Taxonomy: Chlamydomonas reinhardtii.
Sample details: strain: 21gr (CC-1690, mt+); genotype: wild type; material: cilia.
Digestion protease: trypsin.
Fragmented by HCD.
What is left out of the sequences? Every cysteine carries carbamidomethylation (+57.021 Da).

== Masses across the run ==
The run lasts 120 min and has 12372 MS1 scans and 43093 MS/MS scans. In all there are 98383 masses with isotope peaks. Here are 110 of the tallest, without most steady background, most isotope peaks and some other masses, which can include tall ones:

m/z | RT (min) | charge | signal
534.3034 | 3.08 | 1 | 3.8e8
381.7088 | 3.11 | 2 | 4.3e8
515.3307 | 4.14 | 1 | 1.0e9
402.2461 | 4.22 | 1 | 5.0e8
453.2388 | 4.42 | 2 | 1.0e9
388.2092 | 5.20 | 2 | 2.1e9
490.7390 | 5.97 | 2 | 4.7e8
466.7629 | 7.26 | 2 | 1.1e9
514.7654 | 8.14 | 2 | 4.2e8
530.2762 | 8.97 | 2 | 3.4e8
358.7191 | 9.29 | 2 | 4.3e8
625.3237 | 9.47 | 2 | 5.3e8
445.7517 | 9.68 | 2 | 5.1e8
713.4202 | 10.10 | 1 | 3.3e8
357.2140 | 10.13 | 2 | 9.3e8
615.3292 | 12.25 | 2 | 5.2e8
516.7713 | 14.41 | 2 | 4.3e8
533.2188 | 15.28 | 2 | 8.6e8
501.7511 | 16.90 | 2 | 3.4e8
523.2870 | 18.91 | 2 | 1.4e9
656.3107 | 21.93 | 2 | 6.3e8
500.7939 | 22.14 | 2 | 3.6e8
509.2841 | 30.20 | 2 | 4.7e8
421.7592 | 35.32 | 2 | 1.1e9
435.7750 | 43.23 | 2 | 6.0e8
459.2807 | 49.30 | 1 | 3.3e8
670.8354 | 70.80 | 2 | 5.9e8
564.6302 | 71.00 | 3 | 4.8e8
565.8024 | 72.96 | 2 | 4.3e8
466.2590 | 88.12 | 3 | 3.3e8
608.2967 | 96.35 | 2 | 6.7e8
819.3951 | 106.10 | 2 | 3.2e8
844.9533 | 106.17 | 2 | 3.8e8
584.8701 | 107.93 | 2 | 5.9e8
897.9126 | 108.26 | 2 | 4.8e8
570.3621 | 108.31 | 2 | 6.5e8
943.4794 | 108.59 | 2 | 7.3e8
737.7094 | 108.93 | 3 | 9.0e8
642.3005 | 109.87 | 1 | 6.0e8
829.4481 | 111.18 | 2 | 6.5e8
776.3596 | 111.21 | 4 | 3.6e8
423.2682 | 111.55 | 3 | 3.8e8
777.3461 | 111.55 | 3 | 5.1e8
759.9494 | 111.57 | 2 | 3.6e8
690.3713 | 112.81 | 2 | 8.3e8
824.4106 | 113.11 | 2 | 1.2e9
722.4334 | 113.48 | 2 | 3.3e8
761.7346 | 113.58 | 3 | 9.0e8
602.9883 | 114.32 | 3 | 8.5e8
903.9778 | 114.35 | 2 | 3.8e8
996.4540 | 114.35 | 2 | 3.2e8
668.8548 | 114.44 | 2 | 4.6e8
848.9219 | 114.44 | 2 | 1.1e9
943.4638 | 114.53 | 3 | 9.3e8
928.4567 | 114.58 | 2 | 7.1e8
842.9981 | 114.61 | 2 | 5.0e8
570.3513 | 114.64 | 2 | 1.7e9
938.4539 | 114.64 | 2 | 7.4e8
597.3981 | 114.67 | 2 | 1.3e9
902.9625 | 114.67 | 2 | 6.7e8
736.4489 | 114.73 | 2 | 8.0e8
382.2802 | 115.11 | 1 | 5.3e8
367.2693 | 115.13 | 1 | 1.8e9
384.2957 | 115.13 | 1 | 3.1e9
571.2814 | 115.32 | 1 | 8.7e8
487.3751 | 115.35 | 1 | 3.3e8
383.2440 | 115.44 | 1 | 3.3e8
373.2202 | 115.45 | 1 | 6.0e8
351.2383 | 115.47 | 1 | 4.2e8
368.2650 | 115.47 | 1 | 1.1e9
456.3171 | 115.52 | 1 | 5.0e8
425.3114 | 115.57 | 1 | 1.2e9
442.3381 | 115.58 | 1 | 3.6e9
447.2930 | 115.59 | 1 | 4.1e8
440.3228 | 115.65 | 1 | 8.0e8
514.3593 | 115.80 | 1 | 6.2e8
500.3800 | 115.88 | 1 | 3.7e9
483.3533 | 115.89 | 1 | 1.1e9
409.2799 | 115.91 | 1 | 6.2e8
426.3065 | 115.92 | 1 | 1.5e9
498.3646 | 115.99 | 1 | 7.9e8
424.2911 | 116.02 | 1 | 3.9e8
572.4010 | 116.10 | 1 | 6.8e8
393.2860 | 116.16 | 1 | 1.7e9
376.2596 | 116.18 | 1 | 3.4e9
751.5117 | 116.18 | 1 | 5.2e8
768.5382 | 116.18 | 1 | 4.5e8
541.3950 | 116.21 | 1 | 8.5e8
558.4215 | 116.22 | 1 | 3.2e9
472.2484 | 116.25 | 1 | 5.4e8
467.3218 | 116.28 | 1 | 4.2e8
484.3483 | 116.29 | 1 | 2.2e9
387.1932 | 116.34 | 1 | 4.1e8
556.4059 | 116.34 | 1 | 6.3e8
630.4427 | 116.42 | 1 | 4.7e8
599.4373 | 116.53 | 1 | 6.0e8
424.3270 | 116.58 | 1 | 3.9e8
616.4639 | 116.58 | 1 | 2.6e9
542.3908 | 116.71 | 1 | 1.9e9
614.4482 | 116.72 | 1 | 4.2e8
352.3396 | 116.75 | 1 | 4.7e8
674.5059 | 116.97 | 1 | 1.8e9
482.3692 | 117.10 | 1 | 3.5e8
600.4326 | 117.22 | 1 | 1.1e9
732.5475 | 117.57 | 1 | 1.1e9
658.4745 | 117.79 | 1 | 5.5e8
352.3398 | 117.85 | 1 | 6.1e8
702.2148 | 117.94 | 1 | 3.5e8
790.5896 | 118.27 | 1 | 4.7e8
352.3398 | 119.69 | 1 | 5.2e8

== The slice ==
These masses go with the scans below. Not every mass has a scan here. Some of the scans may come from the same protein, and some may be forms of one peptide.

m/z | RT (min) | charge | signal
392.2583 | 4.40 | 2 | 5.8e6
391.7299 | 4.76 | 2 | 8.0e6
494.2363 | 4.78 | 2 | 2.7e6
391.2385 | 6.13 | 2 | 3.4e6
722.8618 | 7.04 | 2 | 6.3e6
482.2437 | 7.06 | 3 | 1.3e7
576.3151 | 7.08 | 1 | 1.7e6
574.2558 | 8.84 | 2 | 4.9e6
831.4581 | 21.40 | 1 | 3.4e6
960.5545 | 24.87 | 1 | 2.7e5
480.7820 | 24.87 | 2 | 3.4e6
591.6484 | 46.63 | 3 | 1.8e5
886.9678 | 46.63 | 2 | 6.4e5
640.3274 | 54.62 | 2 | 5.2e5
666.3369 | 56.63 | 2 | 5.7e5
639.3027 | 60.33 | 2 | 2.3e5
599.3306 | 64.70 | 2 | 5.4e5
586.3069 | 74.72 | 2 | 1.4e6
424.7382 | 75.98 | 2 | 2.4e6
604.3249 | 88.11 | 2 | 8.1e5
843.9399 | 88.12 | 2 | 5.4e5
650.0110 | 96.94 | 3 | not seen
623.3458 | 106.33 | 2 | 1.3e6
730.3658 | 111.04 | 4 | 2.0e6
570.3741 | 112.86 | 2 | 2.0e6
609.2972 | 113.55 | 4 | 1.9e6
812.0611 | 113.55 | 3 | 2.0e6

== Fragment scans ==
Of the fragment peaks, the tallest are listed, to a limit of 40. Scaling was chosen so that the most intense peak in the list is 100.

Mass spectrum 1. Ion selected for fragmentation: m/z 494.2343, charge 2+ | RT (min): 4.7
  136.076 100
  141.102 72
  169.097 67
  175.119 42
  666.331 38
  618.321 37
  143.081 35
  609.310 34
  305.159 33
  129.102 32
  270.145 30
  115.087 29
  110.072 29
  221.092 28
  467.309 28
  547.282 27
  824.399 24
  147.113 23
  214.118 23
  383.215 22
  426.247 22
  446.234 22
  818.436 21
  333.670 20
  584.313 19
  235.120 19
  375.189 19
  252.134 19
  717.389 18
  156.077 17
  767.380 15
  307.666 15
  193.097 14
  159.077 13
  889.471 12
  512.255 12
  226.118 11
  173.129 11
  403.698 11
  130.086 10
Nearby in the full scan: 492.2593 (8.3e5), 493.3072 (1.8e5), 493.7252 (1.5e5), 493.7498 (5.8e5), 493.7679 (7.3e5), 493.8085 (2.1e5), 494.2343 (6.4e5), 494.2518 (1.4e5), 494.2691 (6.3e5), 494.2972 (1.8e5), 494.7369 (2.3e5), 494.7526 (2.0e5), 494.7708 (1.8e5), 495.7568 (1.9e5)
Possible peptides:
  YGTGPEAHR [0.90]
From: Right handed beta helix domain-containing protein (CHLRE_17g731500v5, A0A2K3CR08)
Annotation:
  136.076 100 <imm Y>
  141.102 72 <?>
  169.097 67 <?>
  175.119 42 <y1>
  666.331 38 <y6>
  618.321 37 <?>
  143.081 35 <?>
  609.310 34 <y5>
  305.159 33 <y5++>
  129.102 32 <?>
  270.145 30 <?>
  115.087 29 <?>
  110.072 29 <imm H>
  221.092 28 <b2>
  467.309 28 <?>
  547.282 27 <?>
  824.399 24 <y8>
  147.113 23 <?>
  214.118 23 <?>
  383.215 22 <y3>
  426.247 22 <?>
  446.234 22 <?>
  818.436 21 <?>
  333.670 20 <y6++>
  584.313 19 <?>
  235.120 19 <?>
  375.189 19 <y7-H2O++>
  252.134 19 <?>
  717.389 18 <?>
  156.077 17 <?>
  767.380 15 <y7>
  307.666 15 <?>
  193.097 14 <a2>
  159.077 13 <int GT>
  889.471 12 <?>
  512.255 12 <y4>
  226.118 11 <?>
  173.129 11 <?>
  403.698 11 <y8-H2O++>
  130.086 10 <?>

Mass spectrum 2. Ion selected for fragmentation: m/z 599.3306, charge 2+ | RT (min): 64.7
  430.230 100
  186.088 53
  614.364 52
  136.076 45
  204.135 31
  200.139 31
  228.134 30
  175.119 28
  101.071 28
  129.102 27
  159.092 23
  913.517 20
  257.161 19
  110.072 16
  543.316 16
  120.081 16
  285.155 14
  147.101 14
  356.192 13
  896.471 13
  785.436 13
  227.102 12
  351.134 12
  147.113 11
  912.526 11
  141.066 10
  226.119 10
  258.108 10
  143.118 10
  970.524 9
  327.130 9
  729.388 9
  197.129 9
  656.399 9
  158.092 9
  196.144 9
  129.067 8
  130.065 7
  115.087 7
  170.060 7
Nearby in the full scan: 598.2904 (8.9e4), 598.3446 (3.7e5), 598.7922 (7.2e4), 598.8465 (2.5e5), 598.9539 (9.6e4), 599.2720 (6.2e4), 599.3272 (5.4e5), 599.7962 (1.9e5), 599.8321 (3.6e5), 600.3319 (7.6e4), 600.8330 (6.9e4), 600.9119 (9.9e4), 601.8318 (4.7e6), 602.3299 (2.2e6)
Possible peptides:
  GGAVQELLPEGK [0.99]
From: Right handed beta helix domain-containing protein (CHLRE_17g731500v5, A0A2K3CR08)
Annotation:
  430.230 100 <y4>
  186.088 53 <b3>
  614.364 52 <?>
  136.076 45 <?>
  204.135 31 <y2>
  200.139 31 <?>
  228.134 30 <int GAV>
  175.119 28 <?>
  101.071 28 <imm Q>
  129.102 27 <y1-H2O>
  159.092 23 <?>
  913.517 20 <?>
  257.161 19 <a4>
  110.072 16 <?>
  543.316 16 <y5>
  120.081 16 <?>
  285.155 14 <b4>
  147.101 14 <?>
  356.192 13 <int GAVQ>
  896.471 13 <y8-NH3>
  785.436 13 <y7>
  227.102 12 <?>
  351.134 12 <?>
  147.113 11 <y1>
  912.526 11 <?>
  141.066 10 <?>
  226.119 10 <?>
  258.108 10 <?>
  143.118 10 <?>
  970.524 9 <?>
  327.130 9 <?>
  729.388 9 <?>
  197.129 9 <?>
  656.399 9 <y6>
  158.092 9 <a3>
  196.144 9 <?>
  129.067 8 <?>
  130.065 7 <?>
  115.087 7 <?>
  170.060 7 <?>

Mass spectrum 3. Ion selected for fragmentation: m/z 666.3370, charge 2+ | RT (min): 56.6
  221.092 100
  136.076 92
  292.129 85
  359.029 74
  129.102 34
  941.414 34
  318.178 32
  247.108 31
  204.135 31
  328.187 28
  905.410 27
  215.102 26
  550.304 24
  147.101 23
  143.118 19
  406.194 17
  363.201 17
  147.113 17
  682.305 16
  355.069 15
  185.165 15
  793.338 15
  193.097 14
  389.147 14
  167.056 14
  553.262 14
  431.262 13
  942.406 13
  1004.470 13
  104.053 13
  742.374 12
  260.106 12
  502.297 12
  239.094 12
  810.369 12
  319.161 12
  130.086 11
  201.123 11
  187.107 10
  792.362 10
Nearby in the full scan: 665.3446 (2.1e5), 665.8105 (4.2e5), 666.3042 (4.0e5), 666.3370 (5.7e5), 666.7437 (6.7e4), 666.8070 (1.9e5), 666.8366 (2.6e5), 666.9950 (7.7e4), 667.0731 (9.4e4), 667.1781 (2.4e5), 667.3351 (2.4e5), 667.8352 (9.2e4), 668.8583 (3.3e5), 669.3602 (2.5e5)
Possible peptides:
  VDLVNCEAIGNK [0.99]
From: Right handed beta helix domain-containing protein (CHLRE_17g731500v5, A0A2K3CR08)
Annotation:
  221.092 100 <?>
  136.076 92 <?>
  292.129 85 <?>
  359.029 74 <?>
  129.102 34 <y1-H2O>
  941.414 34 <?>
  318.178 32 <y3>
  247.108 31 <?>
  204.135 31 <?>
  328.187 28 <b3>
  905.410 27 <y8>
  215.102 26 <b2>
  550.304 24 <?>
  147.101 23 <?>
  143.118 19 <?>
  406.194 17 <?>
  363.201 17 <?>
  147.113 17 <y1>
  682.305 16 <?>
  355.069 15 <?>
  185.165 15 <?>
  793.338 15 <?>
  193.097 14 <?>
  389.147 14 <?>
  167.056 14 <?>
  553.262 14 <?>
  431.262 13 <y4>
  942.406 13 <?>
  1004.470 13 <y9>
  104.053 13 <?>
  742.374 12 <?>
  260.106 12 <?>
  502.297 12 <y5>
  239.094 12 <?>
  810.369 12 <?>
  319.161 12 <?>
  130.086 11 <y1-NH3>
  201.123 11 <?>
  187.107 10 <a2>
  792.362 10 <?>

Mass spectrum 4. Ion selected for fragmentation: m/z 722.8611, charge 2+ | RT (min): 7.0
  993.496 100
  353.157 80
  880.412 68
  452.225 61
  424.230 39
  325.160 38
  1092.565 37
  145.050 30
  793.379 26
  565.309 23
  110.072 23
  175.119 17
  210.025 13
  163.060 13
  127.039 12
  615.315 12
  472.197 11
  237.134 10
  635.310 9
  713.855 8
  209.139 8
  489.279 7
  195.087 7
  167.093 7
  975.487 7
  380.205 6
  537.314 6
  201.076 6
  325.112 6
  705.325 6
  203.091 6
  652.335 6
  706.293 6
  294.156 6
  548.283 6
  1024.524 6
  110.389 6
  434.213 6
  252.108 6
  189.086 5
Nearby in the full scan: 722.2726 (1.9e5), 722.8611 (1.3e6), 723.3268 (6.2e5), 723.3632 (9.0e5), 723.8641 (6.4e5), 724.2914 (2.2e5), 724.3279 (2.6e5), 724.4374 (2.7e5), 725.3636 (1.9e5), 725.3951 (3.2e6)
Possible peptides:
  TGGHVLSASSGTGASR [0.99]
From: Protein kinase domain-containing protein (CHLRE_12g511850v5, A0A2K3D2I5)
Annotation:
  993.496 100 <y11>
  353.157 80 <b4>
  880.412 68 <y10>
  452.225 61 <b5>
  424.230 39 <a5>
  325.160 38 <a4>
  1092.565 37 <y12>
  145.050 30 <?>
  793.379 26 <y9>
  565.309 23 <b6>
  110.072 23 <imm H>
  175.119 17 <y1>
  210.025 13 <?>
  163.060 13 <?>
  127.039 12 <?>
  615.315 12 <y13++>
  472.197 11 <?>
  237.134 10 <int HV>
  635.310 9 <y7>
  713.855 8 <p-H2O++>
  209.139 8 <int HV-CO>
  489.279 7 <?>
  195.087 7 <int GH>
  167.093 7 <int GH-CO>
  975.487 7 <y11-H2O>
  380.205 6 <?>
  537.314 6 <a6>
  201.076 6 <?>
  325.112 6 <?>
  705.325 6 <?>
  203.091 6 <?>
  652.335 6 <b7>
  706.293 6 <?>
  294.156 6 <int GHV>
  548.283 6 <y6>
  1024.524 6 <?>
  110.389 6 <?>
  434.213 6 <b5-H2O>
  252.108 6 <int GGH>
  189.086 5 <?>

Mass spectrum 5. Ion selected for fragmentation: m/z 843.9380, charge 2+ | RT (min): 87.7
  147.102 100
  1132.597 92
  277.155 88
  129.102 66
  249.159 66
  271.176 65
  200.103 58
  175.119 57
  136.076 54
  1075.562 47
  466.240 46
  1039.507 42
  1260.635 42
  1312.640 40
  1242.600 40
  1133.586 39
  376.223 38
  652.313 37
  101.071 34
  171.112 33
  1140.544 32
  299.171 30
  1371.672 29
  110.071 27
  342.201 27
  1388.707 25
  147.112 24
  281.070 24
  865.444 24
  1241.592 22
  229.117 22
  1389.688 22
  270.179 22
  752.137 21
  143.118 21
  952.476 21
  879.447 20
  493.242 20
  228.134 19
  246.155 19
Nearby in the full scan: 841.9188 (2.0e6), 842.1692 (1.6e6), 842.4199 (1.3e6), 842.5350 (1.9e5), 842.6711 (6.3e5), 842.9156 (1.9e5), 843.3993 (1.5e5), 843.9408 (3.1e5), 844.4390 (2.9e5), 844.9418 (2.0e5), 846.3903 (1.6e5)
Possible peptides:
  AAGVQQGPVQVWYQR [0.99]
From: Right handed beta helix domain-containing protein (CHLRE_17g731500v5, A0A2K3CR08)
Annotation:
  147.102 100 <?>
  1132.597 92 <y9>
  277.155 88 <?>
  129.102 66 <?>
  249.159 66 <?>
  271.176 65 <a4>
  200.103 58 <b3>
  175.119 57 <y1>
  136.076 54 <imm Y>
  1075.562 47 <y8>
  466.240 46 <y3>
  1039.507 42 <?>
  1260.635 42 <y10>
  1312.640 40 <?>
  1242.600 40 <?>
  1133.586 39 <?>
  376.223 38 <?>
  652.313 37 <y4>
  101.071 34 <imm Q>
  171.112 33 <?>
  1140.544 32 <?>
  299.171 30 <b4>
  1371.672 29 <y11-NH3>
  110.071 27 <?>
  342.201 27 <?>
  1388.707 25 <y11>
  147.112 24 <?>
  281.070 24 <?>
  865.444 24 <?>
  1241.592 22 <?>
  229.117 22 <?>
  1389.688 22 <?>
  270.179 22 <?>
  752.137 21 <?>
  143.118 21 <?>
  952.476 21 <?>
  879.447 20 <y6>
  493.242 20 <?>
  228.134 19 <int AGV>
  246.155 19 <?>

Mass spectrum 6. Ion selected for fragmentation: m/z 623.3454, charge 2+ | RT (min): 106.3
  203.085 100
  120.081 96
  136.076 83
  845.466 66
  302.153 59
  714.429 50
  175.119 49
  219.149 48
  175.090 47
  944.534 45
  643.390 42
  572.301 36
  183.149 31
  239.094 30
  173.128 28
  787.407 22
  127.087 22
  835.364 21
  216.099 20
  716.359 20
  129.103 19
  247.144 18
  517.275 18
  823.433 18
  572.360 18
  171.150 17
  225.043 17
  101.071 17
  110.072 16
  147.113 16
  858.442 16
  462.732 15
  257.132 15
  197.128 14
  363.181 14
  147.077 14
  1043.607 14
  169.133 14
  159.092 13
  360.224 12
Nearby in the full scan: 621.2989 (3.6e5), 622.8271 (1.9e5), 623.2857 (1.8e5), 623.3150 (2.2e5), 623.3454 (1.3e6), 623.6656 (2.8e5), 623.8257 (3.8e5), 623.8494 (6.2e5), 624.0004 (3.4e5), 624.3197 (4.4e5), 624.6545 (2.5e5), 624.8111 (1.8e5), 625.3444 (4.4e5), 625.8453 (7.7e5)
Possible peptides:
  AMVVMAAGAVGLR [0.99]
From: Right handed beta helix domain-containing protein (CHLRE_17g731500v5, A0A2K3CR08)
Annotation:
  203.085 100 <b2>
  120.081 96 <?>
  136.076 83 <?>
  845.466 66 <y9>
  302.153 59 <b3>
  714.429 50 <y8>
  175.119 49 <y1>
  219.149 48 <?>
  175.090 47 <a2>
  944.534 45 <y10>
  643.390 42 <y7>
  572.301 36 <?>
  183.149 31 <?>
  239.094 30 <?>
  173.128 28 <?>
  787.407 22 <?>
  127.087 22 <?>
  835.364 21 <?>
  216.099 20 <?>
  716.359 20 <?>
  129.103 19 <?>
  247.144 18 <?>
  517.275 18 <?>
  823.433 18 <?>
  572.360 18 <?>
  171.150 17 <?>
  225.043 17 <?>
  101.071 17 <?>
  110.072 16 <?>
  147.113 16 <?>
  858.442 16 <?>
  462.732 15 <?>
  257.132 15 <?>
  197.128 14 <?>
  363.181 14 <?>
  147.077 14 <?>
  1043.607 14 <y11>
  169.133 14 <?>
  159.092 13 <?>
  360.224 12 <?>

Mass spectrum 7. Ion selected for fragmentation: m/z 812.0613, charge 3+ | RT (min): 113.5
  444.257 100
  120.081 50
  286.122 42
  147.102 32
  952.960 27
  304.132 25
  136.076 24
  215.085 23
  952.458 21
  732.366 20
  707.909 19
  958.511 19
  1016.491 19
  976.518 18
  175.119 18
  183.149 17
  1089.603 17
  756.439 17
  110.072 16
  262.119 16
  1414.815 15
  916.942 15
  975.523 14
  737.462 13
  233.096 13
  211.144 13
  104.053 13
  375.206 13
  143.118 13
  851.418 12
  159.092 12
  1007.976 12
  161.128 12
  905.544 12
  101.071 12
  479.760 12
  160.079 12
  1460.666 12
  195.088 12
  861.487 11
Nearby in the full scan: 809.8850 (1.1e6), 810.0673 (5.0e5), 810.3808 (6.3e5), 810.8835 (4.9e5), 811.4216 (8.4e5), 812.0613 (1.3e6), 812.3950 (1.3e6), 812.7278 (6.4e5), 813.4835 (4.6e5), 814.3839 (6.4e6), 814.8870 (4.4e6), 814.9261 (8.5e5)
Possible peptides:
  MTAVQAMTHPFFDELRDPATR [0.90]
From: Protein kinase domain-containing protein (CHLRE_12g511850v5, A0A2K3D2I5)
Annotation:
  444.257 100 <y4>
  120.081 50 <imm F>
  286.122 42 <b3-H2O>
  147.102 32 <?>
  952.960 27 <y16++ isotope>
  304.132 25 <b3>
  136.076 24 <?>
  215.085 23 <b2-H2O>
  952.458 21 <y16++>
  732.366 20 <y12++>
  707.909 19 <?>
  958.511 19 <?>
  1016.491 19 <y17++>
  976.518 18 <?>
  175.119 18 <y1>
  183.149 17 <?>
  1089.603 17 <?>
  756.439 17 <?>
  110.072 16 <imm H>
  262.119 16 <?>
  1414.815 15 <?>
  916.942 15 <y15++>
  975.523 14 <?>
  737.462 13 <?>
  233.096 13 <b2>
  211.144 13 <?>
  104.053 13 <imm M>
  375.206 13 <?>
  143.118 13 <?>
  851.418 12 <y14++>
  159.092 12 <?>
  1007.976 12 <y17-NH3++>
  161.128 12 <?>
  905.544 12 <?>
  101.071 12 <imm Q>
  479.760 12 <?>
  160.079 12 <?>
  1460.666 12 <?>
  195.088 12 <?>
  861.487 11 <?>

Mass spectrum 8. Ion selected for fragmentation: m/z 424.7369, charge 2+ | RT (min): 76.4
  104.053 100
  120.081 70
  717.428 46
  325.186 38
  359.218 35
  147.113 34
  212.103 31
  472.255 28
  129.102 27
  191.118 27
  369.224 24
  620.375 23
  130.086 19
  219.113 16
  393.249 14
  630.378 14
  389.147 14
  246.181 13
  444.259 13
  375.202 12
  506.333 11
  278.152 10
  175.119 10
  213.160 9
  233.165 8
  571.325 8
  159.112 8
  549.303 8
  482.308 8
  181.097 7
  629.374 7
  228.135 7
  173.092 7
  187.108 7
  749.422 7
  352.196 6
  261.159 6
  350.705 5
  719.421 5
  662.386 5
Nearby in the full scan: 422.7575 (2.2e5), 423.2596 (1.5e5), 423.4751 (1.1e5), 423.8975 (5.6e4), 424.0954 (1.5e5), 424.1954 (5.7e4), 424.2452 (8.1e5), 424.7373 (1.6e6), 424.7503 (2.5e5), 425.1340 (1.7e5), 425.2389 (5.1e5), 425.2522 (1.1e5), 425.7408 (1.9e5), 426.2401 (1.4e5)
Possible peptides:
  MPNLFVK [0.90]
From: Protein kinase domain-containing protein (CHLRE_12g511850v5, A0A2K3D2I5)
Annotation:
  104.053 100 <imm M>
  120.081 70 <imm F>
  717.428 46 <y6>
  325.186 38 <int PNL>
  359.218 35 <y6++>
  147.113 34 <y1>
  212.103 31 <int PN>
  472.255 28 <int PNLF>
  129.102 27 <y1-H2O>
  191.118 27 <?>
  369.224 24 <?>
  620.375 23 <y5>
  130.086 19 <y1-NH3>
  219.113 16 <?>
  393.249 14 <y3>
  630.378 14 <?>
  389.147 14 <?>
  246.181 13 <y2>
  444.259 13 <?>
  375.202 12 <int NLF>
  506.333 11 <y4>
  278.152 10 <?>
  175.119 10 <?>
  213.160 9 <?>
  233.165 8 <int LF-CO>
  571.325 8 <int PNLFV>
  159.112 8 <?>
  549.303 8 <?>
  482.308 8 <?>
  181.097 7 <?>
  629.374 7 <?>
  228.135 7 <int NL>
  173.092 7 <?>
  187.108 7 <?>
  749.422 7 <?>
  352.196 6 <?>
  261.159 6 <int LF>
  350.705 5 <y6-NH3++>
  719.421 5 <?>
  662.386 5 <?>

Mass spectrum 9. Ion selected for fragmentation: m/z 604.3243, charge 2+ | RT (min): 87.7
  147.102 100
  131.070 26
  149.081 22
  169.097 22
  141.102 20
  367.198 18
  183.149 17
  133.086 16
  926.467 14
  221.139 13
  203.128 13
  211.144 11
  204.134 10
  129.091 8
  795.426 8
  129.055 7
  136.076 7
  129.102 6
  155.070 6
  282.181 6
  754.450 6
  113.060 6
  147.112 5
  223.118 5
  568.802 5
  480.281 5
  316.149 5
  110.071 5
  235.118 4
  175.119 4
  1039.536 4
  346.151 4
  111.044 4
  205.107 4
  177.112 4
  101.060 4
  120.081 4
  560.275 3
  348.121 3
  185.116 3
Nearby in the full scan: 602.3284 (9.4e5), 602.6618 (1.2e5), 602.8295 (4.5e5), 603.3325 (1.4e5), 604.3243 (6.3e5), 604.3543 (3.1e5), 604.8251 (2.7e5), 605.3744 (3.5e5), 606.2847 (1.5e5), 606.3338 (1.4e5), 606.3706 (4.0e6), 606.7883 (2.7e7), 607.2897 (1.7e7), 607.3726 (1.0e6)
Possible peptides:
  APIMSEVIYGK [0.99]
From: Uncharacterized protein (CHLRE_03g188001v5, A0A2K3DY55)
Annotation:
  147.102 100 <?>
  131.070 26 <?>
  149.081 22 <?>
  169.097 22 <b2>
  141.102 20 <a2>
  367.198 18 <y3>
  183.149 17 <?>
  133.086 16 <?>
  926.467 14 <y8>
  221.139 13 <?>
  203.128 13 <?>
  211.144 11 <?>
  204.134 10 <y2>
  129.091 8 <?>
  795.426 8 <y7>
  129.055 7 <?>
  136.076 7 <imm Y>
  129.102 6 <y1-H2O>
  155.070 6 <?>
  282.181 6 <b3>
  754.450 6 <?>
  113.060 6 <?>
  147.112 5 <y1>
  223.118 5 <?>
  568.802 5 <y10++>
  480.281 5 <y4>
  316.149 5 <int SEV>
  110.071 5 <?>
  235.118 4 <?>
  175.119 4 <?>
  1039.536 4 <y9>
  346.151 4 <?>
  111.044 4 <?>
  205.107 4 <?>
  177.112 4 <?>
  101.060 4 <?>
  120.081 4 <?>
  560.275 3 <?>
  348.121 3 <int MSE>
  185.116 3 <?>

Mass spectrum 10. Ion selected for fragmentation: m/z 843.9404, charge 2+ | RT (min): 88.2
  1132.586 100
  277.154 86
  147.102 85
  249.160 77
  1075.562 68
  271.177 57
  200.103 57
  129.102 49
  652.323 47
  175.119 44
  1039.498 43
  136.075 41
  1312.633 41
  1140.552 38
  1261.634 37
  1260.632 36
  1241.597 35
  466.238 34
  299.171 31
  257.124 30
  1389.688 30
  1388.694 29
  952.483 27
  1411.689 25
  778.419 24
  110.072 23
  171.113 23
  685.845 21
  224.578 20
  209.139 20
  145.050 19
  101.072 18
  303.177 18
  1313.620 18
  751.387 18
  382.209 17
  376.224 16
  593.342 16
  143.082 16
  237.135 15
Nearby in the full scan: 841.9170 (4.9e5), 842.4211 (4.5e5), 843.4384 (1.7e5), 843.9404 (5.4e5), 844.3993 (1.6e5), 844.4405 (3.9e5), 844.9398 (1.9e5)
The same precursor as scan 5. The peaks in common include that scan's b4, y1, y3, y4, y8, y9, y10 and y11.
Possible peptides:
  AAGVQQGPVQVWYQR [0.99]
From: Right handed beta helix domain-containing protein (CHLRE_17g731500v5, A0A2K3CR08)
Annotation:
  1132.586 100 <y9>
  277.154 86 <?>
  147.102 85 <?>
  249.160 77 <?>
  1075.562 68 <y8>
  271.177 57 <a4>
  200.103 57 <b3>
  129.102 49 <?>
  652.323 47 <y4>
  175.119 44 <y1>
  1039.498 43 <?>
  136.075 41 <imm Y>
  1312.633 41 <?>
  1140.552 38 <?>
  1261.634 37 <y10 isotope>
  1260.632 36 <y10>
  1241.597 35 <?>
  466.238 34 <y3>
  299.171 31 <b4>
  257.124 30 <?>
  1389.688 30 <y11 isotope>
  1388.694 29 <y11>
  952.483 27 <?>
  1411.689 25 <?>
  778.419 24 <?>
  110.072 23 <?>
  171.113 23 <?>
  685.845 21 <?>
  224.578 20 <?>
  209.139 20 <?>
  145.050 19 <?>
  101.072 18 <imm Q>
  303.177 18 <y2>
  1313.620 18 <?>
  751.387 18 <y5>
  382.209 17 <int QGPV>
  376.224 16 <?>
  593.342 16 <?>
  143.082 16 <b2>
  237.135 15 <?>
Looks chimeric with: YLVATTSSSGQAYIAR (2+, m/z 844.44): 277.154 -> b2; 376.224 -> b3; 593.342 -> y5; 778.419 -> y7; 952.483 -> y9

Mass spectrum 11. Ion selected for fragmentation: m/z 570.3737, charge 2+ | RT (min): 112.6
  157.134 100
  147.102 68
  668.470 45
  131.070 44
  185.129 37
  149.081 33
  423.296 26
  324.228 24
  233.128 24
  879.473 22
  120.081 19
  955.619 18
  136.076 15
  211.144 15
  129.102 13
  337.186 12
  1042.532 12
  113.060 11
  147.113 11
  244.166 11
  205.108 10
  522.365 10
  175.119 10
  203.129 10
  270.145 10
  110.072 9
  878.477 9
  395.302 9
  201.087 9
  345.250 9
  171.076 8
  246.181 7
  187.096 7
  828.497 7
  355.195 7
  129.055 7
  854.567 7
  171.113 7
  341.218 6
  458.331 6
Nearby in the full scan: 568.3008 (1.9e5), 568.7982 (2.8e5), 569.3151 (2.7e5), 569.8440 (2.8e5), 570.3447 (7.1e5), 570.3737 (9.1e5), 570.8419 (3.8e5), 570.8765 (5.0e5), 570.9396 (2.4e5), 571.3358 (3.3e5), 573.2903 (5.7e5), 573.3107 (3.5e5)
Possible peptides:
  AITSVPLLVVK [0.99]
From: Uncharacterized protein (CHLRE_03g188001v5, A0A2K3DY55)
Annotation:
  157.134 100 <a2>
  147.102 68 <?>
  668.470 45 <y6>
  131.070 44 <?>
  185.129 37 <b2>
  149.081 33 <?>
  423.296 26 <int VPLL>
  324.228 24 <int PLL>
  233.128 24 <?>
  879.473 22 <?>
  120.081 19 <?>
  955.619 18 <y9>
  136.076 15 <?>
  211.144 15 <?>
  129.102 13 <y1-H2O>
  337.186 12 <?>
  1042.532 12 <?>
  113.060 11 <?>
  147.113 11 <y1>
  244.166 11 <?>
  205.108 10 <?>
  522.365 10 <int PLLVV>
  175.119 10 <?>
  203.129 10 <?>
  270.145 10 <?>
  110.072 9 <?>
  878.477 9 <?>
  395.302 9 <?>
  201.087 9 <?>
  345.250 9 <y3>
  171.076 8 <?>
  246.181 7 <y2>
  187.096 7 <?>
  828.497 7 <?>
  355.195 7 <b4-H2O>
  129.055 7 <?>
  854.567 7 <y8>
  171.113 7 <?>
  341.218 6 <?>
  458.331 6 <y4>

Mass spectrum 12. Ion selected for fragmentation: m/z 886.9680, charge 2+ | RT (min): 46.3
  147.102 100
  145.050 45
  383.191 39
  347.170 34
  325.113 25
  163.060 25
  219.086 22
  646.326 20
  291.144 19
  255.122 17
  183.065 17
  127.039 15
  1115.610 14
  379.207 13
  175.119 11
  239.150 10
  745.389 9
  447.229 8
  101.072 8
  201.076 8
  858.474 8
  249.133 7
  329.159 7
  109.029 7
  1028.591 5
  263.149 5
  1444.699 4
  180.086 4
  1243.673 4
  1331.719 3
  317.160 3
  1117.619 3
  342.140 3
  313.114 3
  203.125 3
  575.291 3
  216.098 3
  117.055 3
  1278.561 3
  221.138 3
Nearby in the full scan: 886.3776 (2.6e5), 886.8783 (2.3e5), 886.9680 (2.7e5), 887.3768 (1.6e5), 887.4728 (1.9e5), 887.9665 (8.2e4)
Possible peptides:
  LSQNSQSGLLVAQGGSAR [0.99]
From: Right handed beta helix domain-containing protein (CHLRE_17g731500v5, A0A2K3CR08)
Annotation:
  147.102 100 <?>
  145.050 45 <?>
  383.191 39 <?>
  347.170 34 <?>
  325.113 25 <?>
  163.060 25 <?>
  219.086 22 <?>
  646.326 20 <y7>
  291.144 19 <?>
  255.122 17 <?>
  183.065 17 <?>
  127.039 15 <?>
  1115.610 14 <y12>
  379.207 13 <?>
  175.119 11 <y1>
  239.150 10 <?>
  745.389 9 <y8>
  447.229 8 <y5>
  101.072 8 <imm Q>
  201.076 8 <?>
  858.474 8 <y9>
  249.133 7 <?>
  329.159 7 <?>
  109.029 7 <?>
  1028.591 5 <y11>
  263.149 5 <?>
  1444.699 4 <?>
  180.086 4 <?>
  1243.673 4 <y13>
  1331.719 3 <?>
  317.160 3 <?>
  1117.619 3 <?>
  342.140 3 <?>
  313.114 3 <?>
  203.125 3 <?>
  575.291 3 <y6>
  216.098 3 <?>
  117.055 3 <?>
  1278.561 3 <?>
  221.138 3 <?>

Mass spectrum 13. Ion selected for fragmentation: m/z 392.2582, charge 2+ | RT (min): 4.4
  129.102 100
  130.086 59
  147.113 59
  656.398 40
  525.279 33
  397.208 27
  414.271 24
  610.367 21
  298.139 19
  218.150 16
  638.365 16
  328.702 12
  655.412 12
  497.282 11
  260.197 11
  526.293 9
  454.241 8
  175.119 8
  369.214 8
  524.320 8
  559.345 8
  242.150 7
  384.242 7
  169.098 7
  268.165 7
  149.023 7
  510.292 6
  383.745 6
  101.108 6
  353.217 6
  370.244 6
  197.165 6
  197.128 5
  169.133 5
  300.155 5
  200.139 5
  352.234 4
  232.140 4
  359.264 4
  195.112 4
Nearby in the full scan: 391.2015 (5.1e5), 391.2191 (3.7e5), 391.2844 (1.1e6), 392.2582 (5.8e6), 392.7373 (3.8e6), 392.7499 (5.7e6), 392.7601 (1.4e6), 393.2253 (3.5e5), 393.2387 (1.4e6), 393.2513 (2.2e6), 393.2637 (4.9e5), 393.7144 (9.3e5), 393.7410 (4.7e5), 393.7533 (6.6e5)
Possible peptides:
  KLQPVAK [0.99]
From: Protein kinase domain-containing protein (CHLRE_12g511850v5, A0A2K3D2I5)
Annotation:
  129.102 100 <y1-H2O>
  130.086 59 <y1-NH3>
  147.113 59 <y1>
  656.398 40 <?>
  525.279 33 <?>
  397.208 27 <?>
  414.271 24 <y4>
  610.367 21 <?>
  298.139 19 <?>
  218.150 16 <y2>
  638.365 16 <?>
  328.702 12 <?>
  655.412 12 <y6>
  497.282 11 <?>
  260.197 11 <?>
  526.293 9 <?>
  454.241 8 <?>
  175.119 8 <?>
  369.214 8 <?>
  524.320 8 <?>
  559.345 8 <?>
  242.150 7 <?>
  384.242 7 <?>
  169.098 7 <?>
  268.165 7 <int PVA>
  149.023 7 <?>
  510.292 6 <?>
  383.745 6 <p-NH3++>
  101.108 6 <a1>
  353.217 6 <b3-NH3>
  370.244 6 <b3>
  197.165 6 <?>
  197.128 5 <?>
  169.133 5 <?>
  300.155 5 <?>
  200.139 5 <y2-H2O>
  352.234 4 <b3-H2O>
  232.140 4 <?>
  359.264 4 <?>
  195.112 4 <?>

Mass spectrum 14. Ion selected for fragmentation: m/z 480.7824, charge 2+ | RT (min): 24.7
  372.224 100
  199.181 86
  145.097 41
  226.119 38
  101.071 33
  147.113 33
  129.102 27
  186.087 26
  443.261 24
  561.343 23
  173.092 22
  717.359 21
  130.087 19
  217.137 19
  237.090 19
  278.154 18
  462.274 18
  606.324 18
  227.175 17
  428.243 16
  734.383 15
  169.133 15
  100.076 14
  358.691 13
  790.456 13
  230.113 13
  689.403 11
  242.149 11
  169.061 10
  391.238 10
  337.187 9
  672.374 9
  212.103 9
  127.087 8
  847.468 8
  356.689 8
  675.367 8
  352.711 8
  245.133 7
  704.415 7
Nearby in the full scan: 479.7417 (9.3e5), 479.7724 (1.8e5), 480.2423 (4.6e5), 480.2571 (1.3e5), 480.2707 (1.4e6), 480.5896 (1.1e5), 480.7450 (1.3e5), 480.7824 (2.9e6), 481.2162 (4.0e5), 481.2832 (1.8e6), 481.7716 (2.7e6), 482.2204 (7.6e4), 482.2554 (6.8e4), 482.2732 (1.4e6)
Possible peptides:
  LLQYAPQK [0.99]
From: Protein kinase domain-containing protein (CHLRE_12g511850v5, A0A2K3D2I5)
Annotation:
  372.224 100 <y3>
  199.181 86 <a2>
  145.097 41 <?>
  226.119 38 <int PQ>
  101.071 33 <imm Q>
  147.113 33 <y1>
  129.102 27 <y1-H2O>
  186.087 26 <?>
  443.261 24 <y4>
  561.343 23 <?>
  173.092 22 <?>
  717.359 21 <y6-NH3>
  130.087 19 <y1-NH3>
  217.137 19 <?>
  237.090 19 <?>
  278.154 18 <?>
  462.274 18 <?>
  606.324 18 <y5>
  227.175 17 <b2>
  428.243 16 <?>
  734.383 15 <y6>
  169.133 15 <?>
  100.076 14 <?>
  358.691 13 <?>
  790.456 13 <?>
  230.113 13 <?>
  689.403 11 <?>
  242.149 11 <int LQ>
  169.061 10 <?>
  391.238 10 <?>
  337.187 9 <?>
  672.374 9 <?>
  212.103 9 <?>
  127.087 8 <?>
  847.468 8 <y7>
  356.689 8 <?>
  675.367 8 <?>
  352.711 8 <?>
  245.133 7 <?>
  704.415 7 <?>
Looks chimeric with: ATTQVALMK (2+, m/z 481.77): 173.092 -> b2; 278.154 -> y2; 391.238 -> y3; 462.274 -> y4; 561.343 -> y5; 689.403 -> y6

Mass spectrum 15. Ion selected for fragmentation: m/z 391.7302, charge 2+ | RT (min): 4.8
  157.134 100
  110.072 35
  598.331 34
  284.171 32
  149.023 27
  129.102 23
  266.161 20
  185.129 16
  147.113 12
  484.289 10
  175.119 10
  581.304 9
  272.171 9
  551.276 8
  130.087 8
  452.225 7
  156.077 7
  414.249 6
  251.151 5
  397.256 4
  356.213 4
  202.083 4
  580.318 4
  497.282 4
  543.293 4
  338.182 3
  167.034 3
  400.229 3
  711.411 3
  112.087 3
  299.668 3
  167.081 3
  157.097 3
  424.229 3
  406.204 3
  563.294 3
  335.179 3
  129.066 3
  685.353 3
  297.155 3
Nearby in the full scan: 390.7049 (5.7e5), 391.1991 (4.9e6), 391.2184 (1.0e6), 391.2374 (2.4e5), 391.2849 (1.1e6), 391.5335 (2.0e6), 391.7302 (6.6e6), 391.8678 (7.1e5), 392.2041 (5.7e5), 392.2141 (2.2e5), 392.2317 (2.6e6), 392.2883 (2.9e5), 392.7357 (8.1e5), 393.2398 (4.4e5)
Possible peptides:
  ALNSIHK [0.99]
From: Protein kinase domain-containing protein (CHLRE_12g511850v5, A0A2K3D2I5)
Annotation:
  157.134 100 <a2>
  110.072 35 <imm H>
  598.331 34 <y5>
  284.171 32 <y2>
  149.023 27 <?>
  129.102 23 <y1-H2O>
  266.161 20 <y2-H2O>
  185.129 16 <b2>
  147.113 12 <y1>
  484.289 10 <y4>
  175.119 10 <?>
  581.304 9 <y5-NH3>
  272.171 9 <?>
  551.276 8 <?>
  130.087 8 <y1-NH3>
  452.225 7 <int NSIH>
  156.077 7 <?>
  414.249 6 <?>
  251.151 5 <int IH>
  397.256 4 <y3>
  356.213 4 <y6++>
  202.083 4 <int NS>
  580.318 4 <y5-H2O>
  497.282 4 <?>
  543.293 4 <?>
  338.182 3 <int SIH>
  167.034 3 <?>
  400.229 3 <?>
  711.411 3 <y6>
  112.087 3 <?>
  299.668 3 <y5++>
  167.081 3 <?>
  157.097 3 <?>
  424.229 3 <?>
  406.204 3 <?>
  563.294 3 <?>
  335.179 3 <?>
  129.066 3 <?>
  685.353 3 <?>
  297.155 3 <?>

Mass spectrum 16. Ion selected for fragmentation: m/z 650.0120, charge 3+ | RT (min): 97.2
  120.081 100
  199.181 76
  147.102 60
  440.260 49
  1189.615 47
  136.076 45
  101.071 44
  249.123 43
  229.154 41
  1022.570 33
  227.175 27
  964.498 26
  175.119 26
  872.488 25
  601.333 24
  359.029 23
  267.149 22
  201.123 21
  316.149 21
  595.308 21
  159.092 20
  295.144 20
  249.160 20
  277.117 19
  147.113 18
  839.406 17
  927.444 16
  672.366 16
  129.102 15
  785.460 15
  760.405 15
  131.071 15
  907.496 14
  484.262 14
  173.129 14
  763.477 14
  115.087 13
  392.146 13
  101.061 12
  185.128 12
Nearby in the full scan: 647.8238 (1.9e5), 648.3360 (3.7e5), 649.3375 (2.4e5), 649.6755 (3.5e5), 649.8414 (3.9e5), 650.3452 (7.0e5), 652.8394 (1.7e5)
Possible peptides:
  LLSSTAANPQGFYIATHR as its M+1 isotope [0.90]
From: Uncharacterized protein (CHLRE_03g188001v5, A0A2K3DY55)
Annotation:
  120.081 100 <imm F>
  199.181 76 <a2>
  147.102 60 <?>
  440.260 49 <?>
  1189.615 47 <y10>
  136.076 45 <imm Y>
  101.071 44 <imm Q>
  249.123 43 <?>
  229.154 41 <?>
  1022.570 33 <?>
  227.175 27 <b2>
  964.498 26 <y8>
  175.119 26 <y1>
  872.488 25 <?>
  601.333 24 <?>
  359.029 23 <?>
  267.149 22 <?>
  201.123 21 <?>
  316.149 21 <?>
  595.308 21 <y10++>
  159.092 20 <?>
  295.144 20 <?>
  249.160 20 <?>
  277.117 19 <?>
  147.113 18 <?>
  839.406 17 <?>
  927.444 16 <?>
  672.366 16 <?>
  129.102 15 <?>
  785.460 15 <?>
  760.405 15 <y6>
  131.071 15 <?>
  907.496 14 <?>
  484.262 14 <y4>
  173.129 14 <?>
  763.477 14 <?>
  115.087 13 <?>
  392.146 13 <?>
  101.061 12 <?>
  185.128 12 <?>

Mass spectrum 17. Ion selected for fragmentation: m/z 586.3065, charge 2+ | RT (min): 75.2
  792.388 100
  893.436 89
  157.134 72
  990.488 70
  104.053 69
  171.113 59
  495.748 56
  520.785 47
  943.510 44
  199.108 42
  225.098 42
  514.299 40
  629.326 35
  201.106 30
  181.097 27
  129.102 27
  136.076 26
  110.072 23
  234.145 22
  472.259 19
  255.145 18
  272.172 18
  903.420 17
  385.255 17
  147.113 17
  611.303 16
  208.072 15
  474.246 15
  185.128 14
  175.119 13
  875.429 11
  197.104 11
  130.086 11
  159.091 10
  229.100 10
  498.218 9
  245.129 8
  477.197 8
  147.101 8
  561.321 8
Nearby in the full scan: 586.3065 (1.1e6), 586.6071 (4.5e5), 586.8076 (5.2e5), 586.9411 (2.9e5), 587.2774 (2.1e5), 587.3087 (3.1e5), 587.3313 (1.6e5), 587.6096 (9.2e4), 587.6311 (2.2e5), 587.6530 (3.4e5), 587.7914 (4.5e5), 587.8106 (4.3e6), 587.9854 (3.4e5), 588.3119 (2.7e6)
Possible peptides:
  MPPDAVDLVSK [0.99]
From: Protein kinase domain-containing protein (CHLRE_12g511850v5, A0A2K3D2I5)
Annotation:
  792.388 100 <?>
  893.436 89 <?>
  157.134 72 <?>
  990.488 70 <?>
  104.053 69 <imm M>
  171.113 59 <?>
  495.748 56 <?>
  520.785 47 <y10++>
  943.510 44 <y9>
  199.108 42 <?>
  225.098 42 <?>
  514.299 40 <?>
  629.326 35 <?>
  201.106 30 <a2>
  181.097 27 <?>
  129.102 27 <y1-H2O>
  136.076 26 <?>
  110.072 23 <?>
  234.145 22 <y2>
  472.259 19 <y9++>
  255.145 18 <?>
  272.172 18 <?>
  903.420 17 <?>
  385.255 17 <?>
  147.113 17 <y1>
  611.303 16 <int PDAVDL>
  208.072 15 <?>
  474.246 15 <?>
  185.128 14 <?>
  175.119 13 <?>
  875.429 11 <?>
  197.104 11 <?>
  130.086 11 <y1-NH3>
  159.091 10 <?>
  229.100 10 <b2>
  498.218 9 <int PDAVD>
  245.129 8 <?>
  477.197 8 <?>
  147.101 8 <?>
  561.321 8 <y5>

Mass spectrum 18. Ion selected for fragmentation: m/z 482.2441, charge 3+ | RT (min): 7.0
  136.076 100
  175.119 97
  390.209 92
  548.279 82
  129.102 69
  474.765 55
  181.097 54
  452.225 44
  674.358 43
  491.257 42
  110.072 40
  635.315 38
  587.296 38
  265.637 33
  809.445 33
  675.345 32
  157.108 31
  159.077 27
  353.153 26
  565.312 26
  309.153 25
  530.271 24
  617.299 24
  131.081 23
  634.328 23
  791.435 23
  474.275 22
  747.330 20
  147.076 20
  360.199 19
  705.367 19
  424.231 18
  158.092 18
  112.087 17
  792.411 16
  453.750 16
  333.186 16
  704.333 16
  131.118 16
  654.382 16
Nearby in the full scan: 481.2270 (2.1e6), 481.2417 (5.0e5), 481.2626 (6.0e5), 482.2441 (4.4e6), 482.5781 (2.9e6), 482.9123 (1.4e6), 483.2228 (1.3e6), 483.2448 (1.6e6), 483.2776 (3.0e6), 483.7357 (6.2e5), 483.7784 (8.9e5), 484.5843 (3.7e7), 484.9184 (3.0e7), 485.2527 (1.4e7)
Same neutral mass as scan 4, in a different charge state and at about the same time. Recurring here: scan 4's b4, b5, b6, y1, y6 and y7.
Possible peptides:
  TGGHVLSASSGTGASR [0.99]
From: Protein kinase domain-containing protein (CHLRE_12g511850v5, A0A2K3D2I5)
Annotation:
  136.076 100 <?>
  175.119 97 <y1>
  390.209 92 <y4>
  548.279 82 <y6>
  129.102 69 <?>
  474.765 55 <?>
  181.097 54 <?>
  452.225 44 <b5>
  674.358 43 <?>
  491.257 42 <y5>
  110.072 40 <imm H>
  635.315 38 <y7>
  587.296 38 <?>
  265.637 33 <y6-H2O++>
  809.445 33 <?>
  675.345 32 <?>
  157.108 31 <y1-H2O>
  159.077 27 <b2>
  353.153 26 <b4>
  565.312 26 <b6>
  309.153 25 <y7-H2O++>
  530.271 24 <y6-H2O>
  617.299 24 <y7-H2O>
  131.081 23 <a2>
  634.328 23 <b7-H2O>
  791.435 23 <?>
  474.275 22 <?>
  747.330 20 <?>
  147.076 20 <?>
  360.199 19 <?>
  705.367 19 <b8-H2O>
  424.231 18 <a5>
  158.092 18 <y1-NH3>
  112.087 17 <imm R-NH3>
  792.411 16 <?>
  453.750 16 <?>
  333.186 16 <y3>
  704.333 16 <y8-H2O>
  131.118 16 <?>
  654.382 16 <?>

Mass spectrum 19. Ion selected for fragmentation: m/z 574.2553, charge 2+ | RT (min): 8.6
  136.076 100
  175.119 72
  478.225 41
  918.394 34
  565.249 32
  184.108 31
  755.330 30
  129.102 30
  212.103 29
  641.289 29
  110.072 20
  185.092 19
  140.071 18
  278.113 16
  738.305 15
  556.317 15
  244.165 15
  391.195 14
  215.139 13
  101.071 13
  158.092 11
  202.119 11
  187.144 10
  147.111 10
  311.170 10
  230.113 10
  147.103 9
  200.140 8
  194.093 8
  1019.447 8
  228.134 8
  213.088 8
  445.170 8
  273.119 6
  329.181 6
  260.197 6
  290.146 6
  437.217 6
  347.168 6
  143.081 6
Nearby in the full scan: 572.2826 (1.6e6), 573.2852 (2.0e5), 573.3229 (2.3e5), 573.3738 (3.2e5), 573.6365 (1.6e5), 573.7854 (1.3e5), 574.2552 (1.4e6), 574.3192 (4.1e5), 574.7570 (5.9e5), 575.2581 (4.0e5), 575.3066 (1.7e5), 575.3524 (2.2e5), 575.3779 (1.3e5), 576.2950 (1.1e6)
Possible peptides:
  QTYNYSTDR [0.99]
From: Protein kinase domain-containing protein (CHLRE_12g511850v5, A0A2K3D2I5)
Annotation:
  136.076 100 <imm Y>
  175.119 72 <y1>
  478.225 41 <y4>
  918.394 34 <y7>
  565.249 32 <p-H2O++>
  184.108 31 <?>
  755.330 30 <y6>
  129.102 30 <?>
  212.103 29 <b2-H2O>
  641.289 29 <y5>
  110.072 20 <?>
  185.092 19 <?>
  140.071 18 <?>
  278.113 16 <int YN>
  738.305 15 <y6-NH3>
  556.317 15 <?>
  244.165 15 <?>
  391.195 14 <y3>
  215.139 13 <?>
  101.071 13 <a1>
  158.092 11 <y1-NH3>
  202.119 11 <a2>
  187.144 10 <?>
  147.111 10 <?>
  311.170 10 <?>
  230.113 10 <b2>
  147.103 9 <?>
  200.140 8 <?>
  194.093 8 <?>
  1019.447 8 <y8>
  228.134 8 <?>
  213.088 8 <b2-NH3>
  445.170 8 <?>
  273.119 6 <y2-NH3>
  329.181 6 <?>
  260.197 6 <?>
  290.146 6 <y2>
  437.217 6 <?>
  347.168 6 <?>
  143.081 6 <?>

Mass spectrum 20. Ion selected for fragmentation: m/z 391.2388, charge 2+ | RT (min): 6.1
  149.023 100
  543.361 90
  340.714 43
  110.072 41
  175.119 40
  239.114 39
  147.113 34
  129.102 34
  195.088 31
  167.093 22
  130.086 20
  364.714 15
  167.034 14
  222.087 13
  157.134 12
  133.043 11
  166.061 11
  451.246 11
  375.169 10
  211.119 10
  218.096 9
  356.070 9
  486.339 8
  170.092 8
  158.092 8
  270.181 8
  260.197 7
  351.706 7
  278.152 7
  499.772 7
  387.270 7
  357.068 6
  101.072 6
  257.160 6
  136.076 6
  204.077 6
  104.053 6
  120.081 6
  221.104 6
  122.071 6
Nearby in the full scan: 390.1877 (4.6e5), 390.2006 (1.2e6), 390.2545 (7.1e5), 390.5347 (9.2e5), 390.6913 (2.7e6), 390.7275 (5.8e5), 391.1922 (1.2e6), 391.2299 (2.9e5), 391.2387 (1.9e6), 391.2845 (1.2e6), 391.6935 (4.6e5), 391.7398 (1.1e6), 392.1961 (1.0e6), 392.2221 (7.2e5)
Possible peptides:
  THGVLVR [0.99]
From: Right handed beta helix domain-containing protein (CHLRE_17g731500v5, A0A2K3CR08)
Annotation:
  149.023 100 <?>
  543.361 90 <y5>
  340.714 43 <y6++>
  110.072 41 <imm H>
  175.119 40 <y1>
  239.114 39 <b2>
  147.113 34 <?>
  129.102 34 <?>
  195.088 31 <int HG>
  167.093 22 <int HG-CO>
  130.086 20 <?>
  364.714 15 <?>
  167.034 14 <?>
  222.087 13 <?>
  157.134 12 <?>
  133.043 11 <?>
  166.061 11 <?>
  451.246 11 <?>
  375.169 10 <?>
  211.119 10 <a2>
  218.096 9 <?>
  356.070 9 <?>
  486.339 8 <y4>
  170.092 8 <?>
  158.092 8 <y1-NH3>
  270.181 8 <int GVL>
  260.197 7 <?>
  351.706 7 <?>
  278.152 7 <?>
  499.772 7 <?>
  387.270 7 <y3>
  357.068 6 <?>
  101.072 6 <?>
  257.160 6 <y2-NH3>
  136.076 6 <?>
  204.077 6 <?>
  104.053 6 <?>
  120.081 6 <?>
  221.104 6 <b2-H2O>
  122.071 6 <?>

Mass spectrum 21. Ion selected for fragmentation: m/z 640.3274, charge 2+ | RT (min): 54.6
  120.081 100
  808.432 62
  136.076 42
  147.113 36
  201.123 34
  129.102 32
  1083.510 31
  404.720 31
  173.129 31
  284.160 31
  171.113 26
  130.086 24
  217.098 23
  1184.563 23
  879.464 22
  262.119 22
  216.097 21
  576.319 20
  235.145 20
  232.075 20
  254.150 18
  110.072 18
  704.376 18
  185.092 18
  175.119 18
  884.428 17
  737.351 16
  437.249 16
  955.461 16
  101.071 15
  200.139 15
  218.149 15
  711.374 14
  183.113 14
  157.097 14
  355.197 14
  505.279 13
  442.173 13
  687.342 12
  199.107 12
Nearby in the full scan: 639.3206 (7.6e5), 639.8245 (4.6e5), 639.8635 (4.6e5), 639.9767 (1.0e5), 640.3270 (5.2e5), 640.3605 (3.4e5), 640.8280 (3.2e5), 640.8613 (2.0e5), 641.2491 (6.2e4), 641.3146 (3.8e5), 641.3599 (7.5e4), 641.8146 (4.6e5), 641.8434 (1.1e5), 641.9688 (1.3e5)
Possible peptides:
  FNTNVQAGMAVK [0.90]
From: Right handed beta helix domain-containing protein (CHLRE_17g731500v5, A0A2K3CR08)
Annotation:
  120.081 100 <imm F>
  808.432 62 <?>
  136.076 42 <?>
  147.113 36 <y1>
  201.123 34 <?>
  129.102 32 <y1-H2O>
  1083.510 31 <?>
  404.720 31 <?>
  173.129 31 <?>
  284.160 31 <?>
  171.113 26 <?>
  130.086 24 <y1-NH3>
  217.098 23 <?>
  1184.563 23 <?>
  879.464 22 <?>
  262.119 22 <b2>
  216.097 21 <?>
  576.319 20 <y6>
  235.145 20 <?>
  232.075 20 <?>
  254.150 18 <?>
  110.072 18 <?>
  704.376 18 <y7>
  185.092 18 <?>
  175.119 18 <?>
  884.428 17 <?>
  737.351 16 <?>
  437.249 16 <?>
  955.461 16 <?>
  101.071 15 <imm Q>
  200.139 15 <?>
  218.149 15 <?>
  711.374 14 <?>
  183.113 14 <?>
  157.097 14 <?>
  355.197 14 <?>
  505.279 13 <y5>
  442.173 13 <?>
  687.342 12 <y7-NH3>
  199.107 12 <?>

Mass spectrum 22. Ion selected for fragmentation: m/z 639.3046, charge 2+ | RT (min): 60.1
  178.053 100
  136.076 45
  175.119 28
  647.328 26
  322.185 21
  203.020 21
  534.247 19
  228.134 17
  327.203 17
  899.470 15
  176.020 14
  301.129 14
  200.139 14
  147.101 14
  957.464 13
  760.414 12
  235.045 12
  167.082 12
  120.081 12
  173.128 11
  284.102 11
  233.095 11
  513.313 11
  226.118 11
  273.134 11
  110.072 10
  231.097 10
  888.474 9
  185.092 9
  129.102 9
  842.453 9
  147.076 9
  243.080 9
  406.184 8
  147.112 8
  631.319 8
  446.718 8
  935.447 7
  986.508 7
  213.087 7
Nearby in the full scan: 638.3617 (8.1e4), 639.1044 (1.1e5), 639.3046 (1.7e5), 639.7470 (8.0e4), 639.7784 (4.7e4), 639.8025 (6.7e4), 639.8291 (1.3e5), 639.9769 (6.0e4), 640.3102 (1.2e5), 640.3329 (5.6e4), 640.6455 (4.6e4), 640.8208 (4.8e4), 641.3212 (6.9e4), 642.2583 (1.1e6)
Possible peptides:
  EMEQLLQACR [0.99]
From: Uncharacterized protein (CHLRE_03g188001v5, A0A2K3DY55)
Annotation:
  178.053 100 <?>
  136.076 45 <?>
  175.119 28 <y1>
  647.328 26 <y5>
  322.185 21 <?>
  203.020 21 <?>
  534.247 19 <y4>
  228.134 17 <?>
  327.203 17 <?>
  899.470 15 <?>
  176.020 14 <?>
  301.129 14 <?>
  200.139 14 <?>
  147.101 14 <?>
  957.464 13 <?>
  760.414 12 <y6>
  235.045 12 <?>
  167.082 12 <?>
  120.081 12 <?>
  173.128 11 <?>
  284.102 11 <?>
  233.095 11 <a2>
  513.313 11 <?>
  226.118 11 <?>
  273.134 11 <?>
  110.072 10 <?>
  231.097 10 <?>
  888.474 9 <y7>
  185.092 9 <?>
  129.102 9 <?>
  842.453 9 <?>
  147.076 9 <?>
  243.080 9 <b2-H2O>
  406.184 8 <y3>
  147.112 8 <?>
  631.319 8 <?>
  446.718 8 <?>
  935.447 7 <?>
  986.508 7 <?>
  213.087 7 <?>

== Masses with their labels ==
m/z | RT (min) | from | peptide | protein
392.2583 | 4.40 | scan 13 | KLQPVAK | Protein kinase domain-containing protein (A0A2K3D2I5)
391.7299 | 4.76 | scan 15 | ALNSIHK | Protein kinase domain-containing protein (A0A2K3D2I5)
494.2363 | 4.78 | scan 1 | YGTGPEAHR | Right handed beta helix domain-containing protein (A0A2K3CR08)
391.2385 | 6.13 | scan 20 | THGVLVR | Right handed beta helix domain-containing protein (A0A2K3CR08)
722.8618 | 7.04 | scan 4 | TGGHVLSASSGTGASR | Protein kinase domain-containing protein (A0A2K3D2I5)
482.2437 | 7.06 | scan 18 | TGGHVLSASSGTGASR | Protein kinase domain-containing protein (A0A2K3D2I5)
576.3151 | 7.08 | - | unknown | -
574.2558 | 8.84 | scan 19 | QTYNYSTDR | Protein kinase domain-containing protein (A0A2K3D2I5)
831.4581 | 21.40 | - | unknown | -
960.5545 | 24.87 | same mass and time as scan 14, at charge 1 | LLQYAPQK | Protein kinase domain-containing protein (A0A2K3D2I5)
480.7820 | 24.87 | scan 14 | LLQYAPQK | Protein kinase domain-containing protein (A0A2K3D2I5)
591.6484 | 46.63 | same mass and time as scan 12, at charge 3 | LSQNSQSGLLVAQGGSAR | Right handed beta helix domain-containing protein (A0A2K3CR08)
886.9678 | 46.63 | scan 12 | LSQNSQSGLLVAQGGSAR | Right handed beta helix domain-containing protein (A0A2K3CR08)
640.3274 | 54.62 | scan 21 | FNTNVQAGMAVK | Right handed beta helix domain-containing protein (A0A2K3CR08)
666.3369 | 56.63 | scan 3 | VDLVNCEAIGNK | Right handed beta helix domain-containing protein (A0A2K3CR08)
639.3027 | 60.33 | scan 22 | EMEQLLQACR | Uncharacterized protein (A0A2K3DY55)
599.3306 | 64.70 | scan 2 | GGAVQELLPEGK | Right handed beta helix domain-containing protein (A0A2K3CR08)
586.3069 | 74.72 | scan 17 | MPPDAVDLVSK | Protein kinase domain-containing protein (A0A2K3D2I5)
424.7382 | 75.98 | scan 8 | MPNLFVK | Protein kinase domain-containing protein (A0A2K3D2I5)
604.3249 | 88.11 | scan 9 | APIMSEVIYGK | Uncharacterized protein (A0A2K3DY55)
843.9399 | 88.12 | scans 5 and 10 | AAGVQQGPVQVWYQR | Right handed beta helix domain-containing protein (A0A2K3CR08)
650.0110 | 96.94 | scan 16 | LLSSTAANPQGFYIATHR as its M+1 isotope | Uncharacterized protein (A0A2K3DY55)
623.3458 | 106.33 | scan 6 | AMVVMAAGAVGLR | Right handed beta helix domain-containing protein (A0A2K3CR08)
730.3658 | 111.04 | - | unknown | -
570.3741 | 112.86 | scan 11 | AITSVPLLVVK | Uncharacterized protein (A0A2K3DY55)
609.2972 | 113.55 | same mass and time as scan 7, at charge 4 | MTAVQAMTHPFFDELRDPATR | Protein kinase domain-containing protein (A0A2K3D2I5)
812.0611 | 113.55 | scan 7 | MTAVQAMTHPFFDELRDPATR | Protein kinase domain-containing protein (A0A2K3D2I5)

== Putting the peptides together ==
- Scans 1, 2, 3, 5, 6, 10, 12, 20 and 21: 8 peptides of Right handed beta helix domain-containing protein (CHLRE_17g731500v5, A0A2K3CR08). These scans cover residues 82-96, 115-123, 384-396, 543-560, 571-577, 606-617, 637-648 and 692-703 of its 710 residues.
- Scans 4, 7, 8, 13, 14, 15, 17, 18 and 19: 8 peptides of Protein kinase domain-containing protein (CHLRE_12g511850v5, A0A2K3D2I5). These scans cover residues 144-168, 260-266, 275-281, 416-434, 436-456 and 484-490 of its 492 residues.
- Scans 9, 11, 16 and 22: 4 peptides of Uncharacterized protein (CHLRE_03g188001v5, A0A2K3DY55). These scans cover residues 97-114, 171-181, 393-403 and 563-572 of its 593 residues.